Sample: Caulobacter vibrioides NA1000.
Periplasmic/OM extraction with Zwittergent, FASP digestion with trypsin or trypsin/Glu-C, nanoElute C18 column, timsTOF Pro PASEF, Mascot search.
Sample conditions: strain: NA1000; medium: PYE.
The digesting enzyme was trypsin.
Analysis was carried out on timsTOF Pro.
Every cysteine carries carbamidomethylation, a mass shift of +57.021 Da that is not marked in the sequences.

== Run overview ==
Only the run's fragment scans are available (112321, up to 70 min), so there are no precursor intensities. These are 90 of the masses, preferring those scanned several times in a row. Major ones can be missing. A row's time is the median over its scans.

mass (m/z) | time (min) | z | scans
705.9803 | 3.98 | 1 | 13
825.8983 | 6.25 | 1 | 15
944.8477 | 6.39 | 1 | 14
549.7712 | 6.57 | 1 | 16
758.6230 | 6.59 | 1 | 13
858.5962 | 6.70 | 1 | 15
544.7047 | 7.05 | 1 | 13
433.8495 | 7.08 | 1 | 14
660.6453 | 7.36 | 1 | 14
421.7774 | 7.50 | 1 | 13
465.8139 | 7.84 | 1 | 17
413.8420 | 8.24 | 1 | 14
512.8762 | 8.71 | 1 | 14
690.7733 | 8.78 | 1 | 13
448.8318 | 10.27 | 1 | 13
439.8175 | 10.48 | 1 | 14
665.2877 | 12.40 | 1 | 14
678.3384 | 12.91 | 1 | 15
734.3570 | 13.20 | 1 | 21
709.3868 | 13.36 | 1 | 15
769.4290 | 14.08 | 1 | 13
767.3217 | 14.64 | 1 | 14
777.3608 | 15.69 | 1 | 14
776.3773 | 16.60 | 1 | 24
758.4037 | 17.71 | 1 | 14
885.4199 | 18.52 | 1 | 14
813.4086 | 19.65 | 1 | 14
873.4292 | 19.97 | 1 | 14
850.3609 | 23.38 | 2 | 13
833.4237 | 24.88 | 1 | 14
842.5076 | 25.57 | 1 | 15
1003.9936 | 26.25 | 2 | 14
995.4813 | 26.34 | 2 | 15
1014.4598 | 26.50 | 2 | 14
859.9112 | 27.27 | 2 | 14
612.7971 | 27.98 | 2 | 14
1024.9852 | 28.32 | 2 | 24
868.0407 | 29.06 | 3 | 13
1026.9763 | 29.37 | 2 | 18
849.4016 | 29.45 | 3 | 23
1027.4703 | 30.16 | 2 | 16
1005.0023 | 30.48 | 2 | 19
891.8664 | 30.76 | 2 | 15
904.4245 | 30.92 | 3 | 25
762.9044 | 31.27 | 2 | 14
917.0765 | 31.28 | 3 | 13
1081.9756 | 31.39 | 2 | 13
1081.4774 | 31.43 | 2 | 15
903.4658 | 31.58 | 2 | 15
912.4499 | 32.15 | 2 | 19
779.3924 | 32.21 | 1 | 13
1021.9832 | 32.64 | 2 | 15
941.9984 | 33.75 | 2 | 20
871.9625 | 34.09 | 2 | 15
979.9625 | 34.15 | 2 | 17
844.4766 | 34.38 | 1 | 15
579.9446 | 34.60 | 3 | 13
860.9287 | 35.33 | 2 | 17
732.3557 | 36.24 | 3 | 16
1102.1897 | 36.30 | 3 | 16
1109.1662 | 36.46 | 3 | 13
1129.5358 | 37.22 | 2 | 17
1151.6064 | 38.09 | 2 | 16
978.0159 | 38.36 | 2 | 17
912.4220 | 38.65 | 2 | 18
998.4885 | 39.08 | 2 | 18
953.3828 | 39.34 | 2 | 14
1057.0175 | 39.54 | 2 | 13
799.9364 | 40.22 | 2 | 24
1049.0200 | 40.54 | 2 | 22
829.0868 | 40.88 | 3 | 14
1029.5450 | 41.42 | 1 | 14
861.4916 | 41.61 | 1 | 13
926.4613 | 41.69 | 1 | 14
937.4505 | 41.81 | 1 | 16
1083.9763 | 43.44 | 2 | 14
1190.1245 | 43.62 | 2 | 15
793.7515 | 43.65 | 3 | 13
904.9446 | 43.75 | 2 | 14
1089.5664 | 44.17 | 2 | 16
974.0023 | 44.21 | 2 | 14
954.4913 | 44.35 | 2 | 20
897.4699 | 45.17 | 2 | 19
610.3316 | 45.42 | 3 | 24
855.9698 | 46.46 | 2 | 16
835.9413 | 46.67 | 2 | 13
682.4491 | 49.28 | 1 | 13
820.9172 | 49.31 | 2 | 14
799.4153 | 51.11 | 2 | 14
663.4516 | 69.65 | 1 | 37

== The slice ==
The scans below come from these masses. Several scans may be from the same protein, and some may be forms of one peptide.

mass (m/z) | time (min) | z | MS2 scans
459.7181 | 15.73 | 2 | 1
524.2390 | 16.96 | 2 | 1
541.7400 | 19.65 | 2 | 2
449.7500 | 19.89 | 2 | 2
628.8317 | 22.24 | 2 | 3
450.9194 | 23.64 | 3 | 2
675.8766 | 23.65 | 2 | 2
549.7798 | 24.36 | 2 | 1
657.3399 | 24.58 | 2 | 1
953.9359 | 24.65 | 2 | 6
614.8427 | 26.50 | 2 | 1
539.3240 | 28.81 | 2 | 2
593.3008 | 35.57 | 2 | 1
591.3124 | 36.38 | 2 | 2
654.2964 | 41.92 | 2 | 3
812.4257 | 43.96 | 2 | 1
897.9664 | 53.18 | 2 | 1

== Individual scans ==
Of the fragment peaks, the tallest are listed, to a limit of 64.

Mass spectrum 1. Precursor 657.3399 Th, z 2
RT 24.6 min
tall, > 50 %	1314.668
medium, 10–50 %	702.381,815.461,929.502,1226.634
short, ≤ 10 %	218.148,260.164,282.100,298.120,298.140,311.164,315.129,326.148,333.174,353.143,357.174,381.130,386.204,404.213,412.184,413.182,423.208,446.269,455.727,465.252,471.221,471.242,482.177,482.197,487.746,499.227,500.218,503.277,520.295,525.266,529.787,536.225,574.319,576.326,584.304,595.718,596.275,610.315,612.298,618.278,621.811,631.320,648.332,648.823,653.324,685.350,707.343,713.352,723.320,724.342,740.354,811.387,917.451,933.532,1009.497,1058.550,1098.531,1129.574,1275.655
Assignment: SPAENIQAVADAK
How sure: almost certain, 99%
Fragment annotation: 218.148 is y2, 298.140 is internal PAE, 315.129 is internal AEN, 333.174 is y3, 357.174 is internal ENI, 386.204 is y4-H2O, 404.213 is y4, 412.184 is internal PAEN, 465.252 is y9 2+, 482.197 is b5-NH3, 503.277 is y5, 525.266 is internal PAENI, 529.787 is y10 2+, 574.319 is y6, 584.304 is a6, 612.298 is b6, 648.332 is parent-H2O 2+, 648.823 is parent-NH3 2+, 653.324 is internal PAENIQ, 685.350 is y7-NH3, 702.381 is y7, 723.320 is b7-NH3, 740.354 is b7, 811.387 is b8, 815.461 is y8, 929.502 is y9, 1058.550 is y10, 1129.574 is y11, 1226.634 is y12

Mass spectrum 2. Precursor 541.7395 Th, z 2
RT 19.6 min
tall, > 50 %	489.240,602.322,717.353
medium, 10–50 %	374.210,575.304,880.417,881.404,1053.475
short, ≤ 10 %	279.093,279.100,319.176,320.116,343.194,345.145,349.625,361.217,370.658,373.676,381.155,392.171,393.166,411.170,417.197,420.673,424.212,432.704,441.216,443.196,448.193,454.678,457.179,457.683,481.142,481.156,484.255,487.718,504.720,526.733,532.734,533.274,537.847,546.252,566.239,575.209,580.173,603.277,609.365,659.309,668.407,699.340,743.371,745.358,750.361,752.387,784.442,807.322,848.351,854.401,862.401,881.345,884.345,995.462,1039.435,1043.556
Assignment: SDYDLDQAR
How sure: almost certain, 99%
Fragment annotation: 374.210 is y3, 481.156 is b4, 489.240 is y4, 532.734 is parent-H2O 2+, 602.322 is y5, 699.340 is y6-H2O, 717.353 is y6, 862.401 is y7-H2O, 880.417 is y7

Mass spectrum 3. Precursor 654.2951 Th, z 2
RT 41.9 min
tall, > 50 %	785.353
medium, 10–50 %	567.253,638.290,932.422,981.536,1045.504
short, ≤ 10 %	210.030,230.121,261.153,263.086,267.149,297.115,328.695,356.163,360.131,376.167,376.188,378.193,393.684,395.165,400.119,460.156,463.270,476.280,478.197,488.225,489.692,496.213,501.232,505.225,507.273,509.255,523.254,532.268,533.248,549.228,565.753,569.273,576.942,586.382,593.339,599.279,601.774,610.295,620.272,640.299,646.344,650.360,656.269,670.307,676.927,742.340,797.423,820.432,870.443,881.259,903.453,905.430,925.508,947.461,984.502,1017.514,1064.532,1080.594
Assignment: HAADTAAFFLDE
How sure: almost certain, 99%
Fragment annotation: 263.086 is y2, 376.167 is y3, 376.188 is internal FLD, 395.165 is b4, 478.197 is b5-H2O, 496.213 is b5, 505.225 is y4-H2O, 523.254 is b10 2+, 567.253 is b6, 610.295 is a7, 620.272 is b7-H2O, 638.290 is b7, 670.307 is y5, 785.353 is b8, 932.422 is b9, 1017.514 is a10, 1045.504 is b10

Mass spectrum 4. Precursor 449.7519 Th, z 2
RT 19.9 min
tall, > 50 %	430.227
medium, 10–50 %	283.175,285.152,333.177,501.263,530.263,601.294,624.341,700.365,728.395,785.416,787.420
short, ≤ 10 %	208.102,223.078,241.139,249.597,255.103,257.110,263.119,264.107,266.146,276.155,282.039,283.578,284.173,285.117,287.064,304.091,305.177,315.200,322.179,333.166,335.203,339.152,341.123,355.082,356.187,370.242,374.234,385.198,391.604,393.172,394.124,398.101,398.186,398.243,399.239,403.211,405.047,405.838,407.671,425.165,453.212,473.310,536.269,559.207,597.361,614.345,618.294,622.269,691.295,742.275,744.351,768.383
Assignment: IGNLAPGKE
How sure: almost certain, 99%
Fragment annotation: 276.155 is y2, 283.175 is internal PGK, 285.152 is b3, 333.177 is y3, 356.187 is y7-NH3 2+, 370.242 is a4, 398.243 is b4, 430.227 is y4, 501.263 is y5, 614.345 is y6, 728.395 is y7, 768.383 is y8-NH3, 785.416 is y8

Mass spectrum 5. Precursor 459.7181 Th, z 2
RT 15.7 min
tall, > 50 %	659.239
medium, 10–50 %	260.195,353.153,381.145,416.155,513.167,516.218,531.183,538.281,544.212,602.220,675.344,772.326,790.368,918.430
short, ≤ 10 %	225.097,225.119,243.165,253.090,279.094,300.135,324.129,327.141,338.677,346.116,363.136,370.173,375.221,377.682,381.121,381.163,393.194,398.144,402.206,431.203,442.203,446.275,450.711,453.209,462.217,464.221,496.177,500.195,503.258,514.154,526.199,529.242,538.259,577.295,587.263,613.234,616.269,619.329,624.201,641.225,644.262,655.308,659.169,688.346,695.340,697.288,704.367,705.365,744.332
Assignment: GADHYDLK
How sure: almost certain, 99%
Fragment annotation: 225.097 is internal DH-CO, 243.165 is y2-NH3, 253.090 is internal DH, 260.195 is y2, 279.094 is internal YD, 324.129 is internal ADH, 353.153 is a4, 363.136 is b4-H2O, 375.221 is y3, 381.145 is b4, 416.155 is internal DHY, 431.203 is y7 2+, 450.711 is parent-H2O 2+, 516.218 is a5, 526.199 is b5-H2O, 531.183 is internal DHYD, 538.281 is y4, 544.212 is b5, 641.225 is b6-H2O, 659.239 is b6, 675.344 is y5, 772.326 is b7, 790.368 is y6, 918.430 is parent

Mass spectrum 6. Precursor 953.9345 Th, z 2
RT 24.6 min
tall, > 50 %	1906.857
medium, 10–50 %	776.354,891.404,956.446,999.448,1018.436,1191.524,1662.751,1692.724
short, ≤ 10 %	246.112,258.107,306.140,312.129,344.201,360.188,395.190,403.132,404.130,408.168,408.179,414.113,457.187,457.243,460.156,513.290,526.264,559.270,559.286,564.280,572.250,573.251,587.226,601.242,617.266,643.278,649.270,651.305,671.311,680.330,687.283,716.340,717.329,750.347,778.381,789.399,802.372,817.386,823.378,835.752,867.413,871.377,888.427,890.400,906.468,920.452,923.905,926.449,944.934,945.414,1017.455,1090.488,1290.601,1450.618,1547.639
Assignment: TLQNCVTAENPDRYPE
How sure: almost certain, 99%
Fragment annotation: 408.179 is y3, 457.243 is b4, 564.280 is y4, 617.266 is b5, 716.340 is b6, 750.347 is b13 2+, 776.354 is y6, 817.386 is b7, 823.378 is b14-NH3 2+, 888.427 is b8, 890.400 is y7, 944.934 is parent-H2O 2+, 945.414 is parent-NH3 2+, 999.448 is b9-H2O, 1017.455 is b9, 1090.488 is y9, 1191.524 is y10, 1290.601 is y11, 1450.618 is y12, 1547.639 is y13-NH3, 1662.751 is b14, 1692.724 is y14, 1906.857 is parent

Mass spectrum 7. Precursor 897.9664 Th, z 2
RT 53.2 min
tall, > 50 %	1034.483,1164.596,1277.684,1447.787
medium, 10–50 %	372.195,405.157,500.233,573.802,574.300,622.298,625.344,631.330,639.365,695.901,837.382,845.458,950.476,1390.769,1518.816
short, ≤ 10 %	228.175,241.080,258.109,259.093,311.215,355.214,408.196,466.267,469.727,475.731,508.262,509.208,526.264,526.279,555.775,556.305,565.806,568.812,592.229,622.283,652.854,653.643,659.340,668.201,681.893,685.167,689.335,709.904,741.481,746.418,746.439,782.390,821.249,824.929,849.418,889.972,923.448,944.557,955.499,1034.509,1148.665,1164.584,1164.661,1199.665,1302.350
Assignment: AGAHGDINTITLLLGAEE
How sure: almost certain, 99%
Fragment annotation: 258.109 is internal GAE, 259.093 is y2-H2O, 405.157 is y4, 475.731 is b10 2+, 500.233 is y5-H2O, 509.208 is b6, 526.264 is b11 2+, 573.802 is b12-H2O 2+, 574.300 is b12-H2O 2+ iso1, 622.298 is b7, 631.330 is y6, 824.929 is y16-H2O 2+, 837.382 is b9, 845.458 is y8, 950.476 is b10, 1034.483 is b11-NH3, 1164.596 is b12, 1277.684 is b13, 1390.769 is b14, 1447.787 is b15, 1518.816 is b16

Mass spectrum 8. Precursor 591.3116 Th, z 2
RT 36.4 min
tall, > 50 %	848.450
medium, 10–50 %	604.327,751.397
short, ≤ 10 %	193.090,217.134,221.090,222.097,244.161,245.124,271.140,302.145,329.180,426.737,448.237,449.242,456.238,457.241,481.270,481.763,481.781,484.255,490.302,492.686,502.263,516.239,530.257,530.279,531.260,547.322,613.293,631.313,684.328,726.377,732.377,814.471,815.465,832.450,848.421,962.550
Assignment: GYIPFGVETAK
How sure: almost certain, 99%
Fragment annotation: 221.090 is b2, 448.237 is y4, 481.270 is y9 2+, 530.257 is internal PFGVE, 530.279 is y5-NH3, 604.327 is y6, 751.397 is y7, 848.450 is y8

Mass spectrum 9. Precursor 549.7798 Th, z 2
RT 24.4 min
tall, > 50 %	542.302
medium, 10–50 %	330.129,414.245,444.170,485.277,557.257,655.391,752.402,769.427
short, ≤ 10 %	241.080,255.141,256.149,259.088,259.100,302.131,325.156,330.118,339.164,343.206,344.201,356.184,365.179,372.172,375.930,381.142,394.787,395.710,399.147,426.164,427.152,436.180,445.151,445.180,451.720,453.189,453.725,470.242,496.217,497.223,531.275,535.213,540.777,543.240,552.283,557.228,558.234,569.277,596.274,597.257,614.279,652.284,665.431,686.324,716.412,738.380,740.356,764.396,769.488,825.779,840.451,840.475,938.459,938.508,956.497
Assignment: [Acetyl]-TDANLGAAAPR
How sure: almost certain, 99%
Fragment annotation: 241.080 is b2-H2O, 255.141 is y2-NH3, 259.088 is b2, 302.131 is a3, 330.129 is b3, 343.206 is y3, 414.245 is y4, 426.164 is b4-H2O, 427.152 is b4-NH3, 444.170 is b4, 485.277 is y5, 540.777 is parent-H2O 2+, 542.302 is y6, 557.257 is b5, 596.274 is b6-H2O, 597.257 is b6-NH3, 614.279 is b6, 655.391 is y7, 752.402 is y8-NH3, 769.427 is y8, 840.475 is y9, 938.459 is y10-NH3

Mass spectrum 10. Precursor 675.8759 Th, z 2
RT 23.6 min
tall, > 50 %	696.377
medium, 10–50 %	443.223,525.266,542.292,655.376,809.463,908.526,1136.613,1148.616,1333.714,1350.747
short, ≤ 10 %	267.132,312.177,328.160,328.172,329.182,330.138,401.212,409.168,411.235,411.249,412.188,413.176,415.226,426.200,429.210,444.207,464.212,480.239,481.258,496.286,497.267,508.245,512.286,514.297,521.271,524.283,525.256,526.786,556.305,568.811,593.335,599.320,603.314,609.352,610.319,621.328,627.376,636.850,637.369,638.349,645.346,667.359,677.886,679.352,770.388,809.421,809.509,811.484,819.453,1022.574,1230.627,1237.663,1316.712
Assignment: LTNNVLPSTVHR
How sure: almost certain, 99%
Fragment annotation: 312.177 is y2, 328.160 is internal NNV, 329.182 is b3, 330.138 is internal TNN, 411.249 is y3, 415.226 is a4, 426.200 is b4-NH3, 429.210 is internal TNNV, 443.223 is b4, 512.286 is y4, 514.297 is a5, 524.283 is b5-H2O, 525.266 is b5-NH3, 542.292 is b5, 568.811 is y10 2+, 599.320 is y5, 637.369 is b6-H2O, 638.349 is b6-NH3, 655.376 is b6, 667.359 is parent-NH3 2+, 679.352 is y6-NH3, 696.377 is y6, 809.463 is y7, 908.526 is y8, 1022.574 is y9, 1136.613 is y10, 1237.663 is y11, 1350.747 is parent

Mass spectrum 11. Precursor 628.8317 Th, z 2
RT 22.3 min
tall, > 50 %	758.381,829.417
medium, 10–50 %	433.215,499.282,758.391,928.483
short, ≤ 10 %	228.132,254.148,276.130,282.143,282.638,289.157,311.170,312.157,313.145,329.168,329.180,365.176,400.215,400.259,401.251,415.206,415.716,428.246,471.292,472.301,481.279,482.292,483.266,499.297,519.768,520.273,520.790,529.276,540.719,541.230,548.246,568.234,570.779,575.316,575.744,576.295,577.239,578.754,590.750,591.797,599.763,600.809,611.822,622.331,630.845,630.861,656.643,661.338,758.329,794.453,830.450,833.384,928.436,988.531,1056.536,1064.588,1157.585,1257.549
Assignment: VTQVAPLDGSGGR
How sure: almost certain, 99%
Fragment annotation: 228.132 is internal QV, 289.157 is y3, 311.170 is b3-H2O, 312.157 is b3-NH3, 329.180 is b3, 400.215 is internal TQVA, 415.206 is y9 2+, 428.246 is b4, 433.215 is y5, 471.292 is a5, 481.279 is b5-H2O, 499.282 is b5, 519.768 is y11-H2O 2+, 520.273 is y11-H2O 2+ iso1, 548.246 is y6, 570.779 is y12-NH3 2+, 661.338 is y7, 758.381 is y8, 829.417 is y9, 928.483 is y10, 1056.536 is y11, 1157.585 is y12

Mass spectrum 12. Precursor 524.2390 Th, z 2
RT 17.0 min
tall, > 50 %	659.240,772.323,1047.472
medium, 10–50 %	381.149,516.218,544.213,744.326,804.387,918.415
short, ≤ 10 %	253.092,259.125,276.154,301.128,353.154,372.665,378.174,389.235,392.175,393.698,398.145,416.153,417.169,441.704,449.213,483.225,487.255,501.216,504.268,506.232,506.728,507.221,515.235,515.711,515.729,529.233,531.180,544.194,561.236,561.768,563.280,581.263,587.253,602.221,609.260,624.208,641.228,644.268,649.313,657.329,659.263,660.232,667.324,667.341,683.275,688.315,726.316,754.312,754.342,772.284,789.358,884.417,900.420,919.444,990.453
Relative to scan 5, this peptide measures about 129.04 Da heavier. The peaks in common include scan 5's b4, b5, b6 and b7. Moved by the same mass: scan 5's y2 to 389.235 (y3 here), y3 to 504.268 (y4 here), y4 to 667.324 (y5 here), y5 to 804.387 (y6 here).
Assignment: GADHYDLKE
How sure: almost certain, 99%
Fragment annotation: 253.092 is internal DH, 259.125 is y2-NH3, 276.154 is y2, 301.128 is internal HY, 353.154 is a4, 381.149 is b4, 389.235 is y3, 393.698 is y6-H2O 2+, 416.153 is internal DHY, 441.704 is b8-H2O 2+, 504.268 is y4, 515.235 is parent-H2O 2+, 515.729 is parent-NH3 2+, 516.218 is a5, 531.180 is internal DHYD, 544.213 is b5, 641.228 is b6-H2O, 649.313 is y5-H2O, 659.240 is b6, 667.324 is y5, 744.326 is a7, 754.312 is b7-H2O, 772.323 is b7, 804.387 is y6, 900.420 is b8, 990.453 is y8, 1047.472 is parent

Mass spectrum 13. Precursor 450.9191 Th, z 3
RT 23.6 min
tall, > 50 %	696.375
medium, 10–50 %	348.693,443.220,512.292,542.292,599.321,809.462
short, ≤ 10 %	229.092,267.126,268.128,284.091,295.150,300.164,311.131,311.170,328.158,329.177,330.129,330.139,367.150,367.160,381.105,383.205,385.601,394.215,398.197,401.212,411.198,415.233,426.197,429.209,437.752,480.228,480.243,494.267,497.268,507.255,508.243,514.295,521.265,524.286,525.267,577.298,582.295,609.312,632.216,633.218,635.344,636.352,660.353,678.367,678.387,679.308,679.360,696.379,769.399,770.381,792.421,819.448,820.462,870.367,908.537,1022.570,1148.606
The same neutral mass as scan 10, at another charge and at about the same time. The peaks in common include that scan's b4, b5, y4, y5, y6, y7, y8 and y9.
Assignment: LTNNVLPSTVHR
How sure: almost certain, 99%
Fragment annotation: 295.150 is y2-NH3, 300.164 is y5 2+, 311.170 is b3-H2O, 328.158 is internal NNV, 329.177 is b3, 330.139 is internal TNN, 348.693 is y6 2+, 394.215 is y3-NH3, 426.197 is b4-NH3, 429.209 is internal TNNV, 443.220 is b4, 512.292 is y4, 514.295 is a5, 524.286 is b5-H2O, 525.267 is b5-NH3, 542.292 is b5, 582.295 is y5-NH3, 599.321 is y5, 678.367 is y6-H2O, 679.360 is y6-NH3, 696.379 is y6, 792.421 is y7-NH3, 809.462 is y7, 908.537 is y8, 1022.570 is y9

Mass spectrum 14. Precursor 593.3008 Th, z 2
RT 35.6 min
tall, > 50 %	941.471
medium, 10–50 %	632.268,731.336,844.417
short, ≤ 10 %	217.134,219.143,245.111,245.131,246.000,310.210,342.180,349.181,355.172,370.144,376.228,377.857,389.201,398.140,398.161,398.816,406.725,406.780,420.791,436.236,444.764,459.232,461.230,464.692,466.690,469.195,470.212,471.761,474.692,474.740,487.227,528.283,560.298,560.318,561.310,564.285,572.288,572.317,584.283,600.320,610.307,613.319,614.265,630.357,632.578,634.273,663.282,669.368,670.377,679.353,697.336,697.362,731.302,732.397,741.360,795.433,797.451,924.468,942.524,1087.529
Assignment: MIPLVYSHPE
How sure: almost certain, 99%
Fragment annotation: 217.134 is a2, 245.111 is y2, 245.131 is b2, 310.210 is internal PLV, 342.180 is b3, 469.195 is y4, 487.227 is internal VYSH, 614.265 is y5-H2O, 632.268 is y5, 697.362 is internal PLVYSH, 731.336 is y6, 844.417 is y7, 941.471 is y8

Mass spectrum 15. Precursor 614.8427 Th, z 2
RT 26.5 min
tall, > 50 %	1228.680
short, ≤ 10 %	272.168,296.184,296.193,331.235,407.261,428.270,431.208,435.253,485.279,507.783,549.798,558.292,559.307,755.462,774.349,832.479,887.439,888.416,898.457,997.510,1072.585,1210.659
Assignment: ITVCVLDRPR
How sure: almost certain, 99%
Fragment annotation: 272.168 is y2, 296.193 is b3-H2O, 428.270 is y3, 507.783 is y8 2+, 549.798 is y9-NH3 2+, 558.292 is y9 2+, 755.462 is y6, 898.457 is y7-NH3, 997.510 is y8-NH3, 1228.680 is parent

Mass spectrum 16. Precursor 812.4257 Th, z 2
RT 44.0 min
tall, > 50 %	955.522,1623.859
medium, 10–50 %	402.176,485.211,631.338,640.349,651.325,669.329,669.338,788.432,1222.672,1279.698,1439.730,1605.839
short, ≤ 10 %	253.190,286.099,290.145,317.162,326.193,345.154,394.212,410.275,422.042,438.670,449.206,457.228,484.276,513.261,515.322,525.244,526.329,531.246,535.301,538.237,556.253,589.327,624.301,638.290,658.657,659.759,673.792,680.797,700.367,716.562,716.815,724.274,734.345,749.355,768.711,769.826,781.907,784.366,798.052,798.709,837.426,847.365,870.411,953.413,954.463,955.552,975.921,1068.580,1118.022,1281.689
Assignment: IACGPGLPAGVIDLDR
How sure: almost certain, 99%
Fragment annotation: 290.145 is y2, 317.162 is a3, 345.154 is b3, 402.176 is b4, 457.228 is internal IDLD, 538.237 is b6-H2O, 556.253 is b6, 631.338 is y5, 640.349 is y13 2+, 651.325 is b7-H2O, 669.338 is b7, 837.426 is b9, 955.522 is y9, 1222.672 is y12, 1279.698 is y13, 1439.730 is y14

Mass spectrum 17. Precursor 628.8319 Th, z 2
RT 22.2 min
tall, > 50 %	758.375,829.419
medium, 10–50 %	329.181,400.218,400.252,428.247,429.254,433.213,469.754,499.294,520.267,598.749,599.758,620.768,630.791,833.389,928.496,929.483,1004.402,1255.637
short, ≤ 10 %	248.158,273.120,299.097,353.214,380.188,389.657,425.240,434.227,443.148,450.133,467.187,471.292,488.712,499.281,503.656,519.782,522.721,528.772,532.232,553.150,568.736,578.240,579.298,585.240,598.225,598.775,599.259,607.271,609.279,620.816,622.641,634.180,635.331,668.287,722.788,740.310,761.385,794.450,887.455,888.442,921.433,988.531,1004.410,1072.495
Same precursor as scan 11 and at about the same time. Shared peaks include that scan's b3, b4, b5, y5, y8 and y9.
Assignment: VTQVAPLDGSGGR
How sure: almost certain, 99%
Fragment annotation: 329.181 is b3, 400.218 is internal TQVA, 400.252 is a4, 428.247 is b4, 433.213 is y5, 471.292 is a5, 499.281 is b5, 520.267 is y11-NH3 2+, 528.772 is y11 2+, 579.298 is y12 2+, 758.375 is y8, 829.419 is y9

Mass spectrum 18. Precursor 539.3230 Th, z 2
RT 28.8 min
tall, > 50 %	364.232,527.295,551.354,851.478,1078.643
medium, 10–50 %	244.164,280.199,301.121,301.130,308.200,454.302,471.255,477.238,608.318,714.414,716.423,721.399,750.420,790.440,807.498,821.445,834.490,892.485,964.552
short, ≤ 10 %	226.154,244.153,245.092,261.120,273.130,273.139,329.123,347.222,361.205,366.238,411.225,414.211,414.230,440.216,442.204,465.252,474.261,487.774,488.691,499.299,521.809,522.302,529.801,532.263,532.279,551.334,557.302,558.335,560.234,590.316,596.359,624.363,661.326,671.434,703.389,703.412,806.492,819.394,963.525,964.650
Assignment: LLHYPPIPK
How sure: almost certain, 99%
Fragment annotation: 226.154 is y2-H2O, 244.164 is y2, 261.120 is internal YP, 301.130 is internal HY, 361.205 is b6 2+, 364.232 is b3, 414.211 is internal LHY, 454.302 is y4, 471.255 is internal YPPI, 474.261 is y8-NH3 2+, 499.299 is a4, 527.295 is b4, 551.354 is y5, 703.389 is b6-H2O, 714.414 is y6, 721.399 is b6, 806.492 is a7, 834.490 is b7, 851.478 is y7, 964.552 is y8

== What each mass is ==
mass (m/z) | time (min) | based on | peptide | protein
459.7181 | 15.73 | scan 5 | GADHYDLK | 2-oxoglutarate-dependent ethylene/succinate-forming enzyme (A0A0H3C4P2)
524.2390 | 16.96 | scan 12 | GADHYDLKE | 2-oxoglutarate-dependent ethylene/succinate-forming enzyme (A0A0H3C4P2)
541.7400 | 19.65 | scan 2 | SDYDLDQAR | 2-oxoglutarate-dependent ethylene/succinate-forming enzyme (A0A0H3C4P2)
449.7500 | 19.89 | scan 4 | IGNLAPGKE | Guanine deaminase (A0A0H3CCV3)
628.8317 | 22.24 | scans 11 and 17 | VTQVAPLDGSGGR | ABC-type transporter, permease component (A0A0H3C964)
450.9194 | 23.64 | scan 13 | LTNNVLPSTVHR | 2-oxoglutarate-dependent ethylene/succinate-forming enzyme (A0A0H3C4P2)
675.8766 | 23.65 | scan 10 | LTNNVLPSTVHR | 2-oxoglutarate-dependent ethylene/succinate-forming enzyme (A0A0H3C4P2)
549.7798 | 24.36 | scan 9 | [Acetyl]-TDANLGAAAPR | pstA
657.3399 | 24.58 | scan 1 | SPAENIQAVADAK | glpX
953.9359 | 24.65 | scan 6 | TLQNCVTAENPDRYPE | 2-oxoglutarate-dependent ethylene/succinate-forming enzyme (A0A0H3C4P2)
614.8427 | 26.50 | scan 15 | ITVCVLDRPR | glpX
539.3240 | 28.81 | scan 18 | LLHYPPIPK | 2-oxoglutarate-dependent ethylene/succinate-forming enzyme (A0A0H3C4P2)
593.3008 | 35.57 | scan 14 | MIPLVYSHPE | ABC-type transporter, permease component (A0A0H3C964)
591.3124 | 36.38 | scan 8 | GYIPFGVETAK | 2-oxoglutarate-dependent ethylene/succinate-forming enzyme (A0A0H3C4P2)
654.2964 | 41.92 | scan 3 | HAADTAAFFLDE | Guanine deaminase (A0A0H3CCV3)
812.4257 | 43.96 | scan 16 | IACGPGLPAGVIDLDR | glpX
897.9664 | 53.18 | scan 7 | AGAHGDINTITLLLGAEE | 2-oxoglutarate-dependent ethylene/succinate-forming enzyme (A0A0H3C4P2)

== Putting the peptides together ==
- Scans 1, 15 and 16: 3 peptides of Fructose-1,6-bisphosphatase (glpX, A0A0H3C840). These scans cover residues 128-156 and 163-172 of its 317 residues.
- Scans 2, 5, 6, 7, 8, 10, 12, 13 and 18: 8 peptides of 2-oxoglutarate-dependent ethylene/succinate-forming enzyme (CCNA_00200, A0A0H3C4P2). These scans cover residues 38-46, 77-96, 172-180, 187-204, 237-248 and 278-293 of its 311 residues.
- Scans 3 and 4: 2 peptides of Guanine deaminase (CCNA_02699, A0A0H3CCV3). These scans cover residues 108-119 and 367-375 of its 428 residues.
- Scans 11, 14 and 17: 2 peptides of ABC-type transporter, permease component (CCNA_02172, A0A0H3C964). These scans cover residues 75-97 of its 401 residues.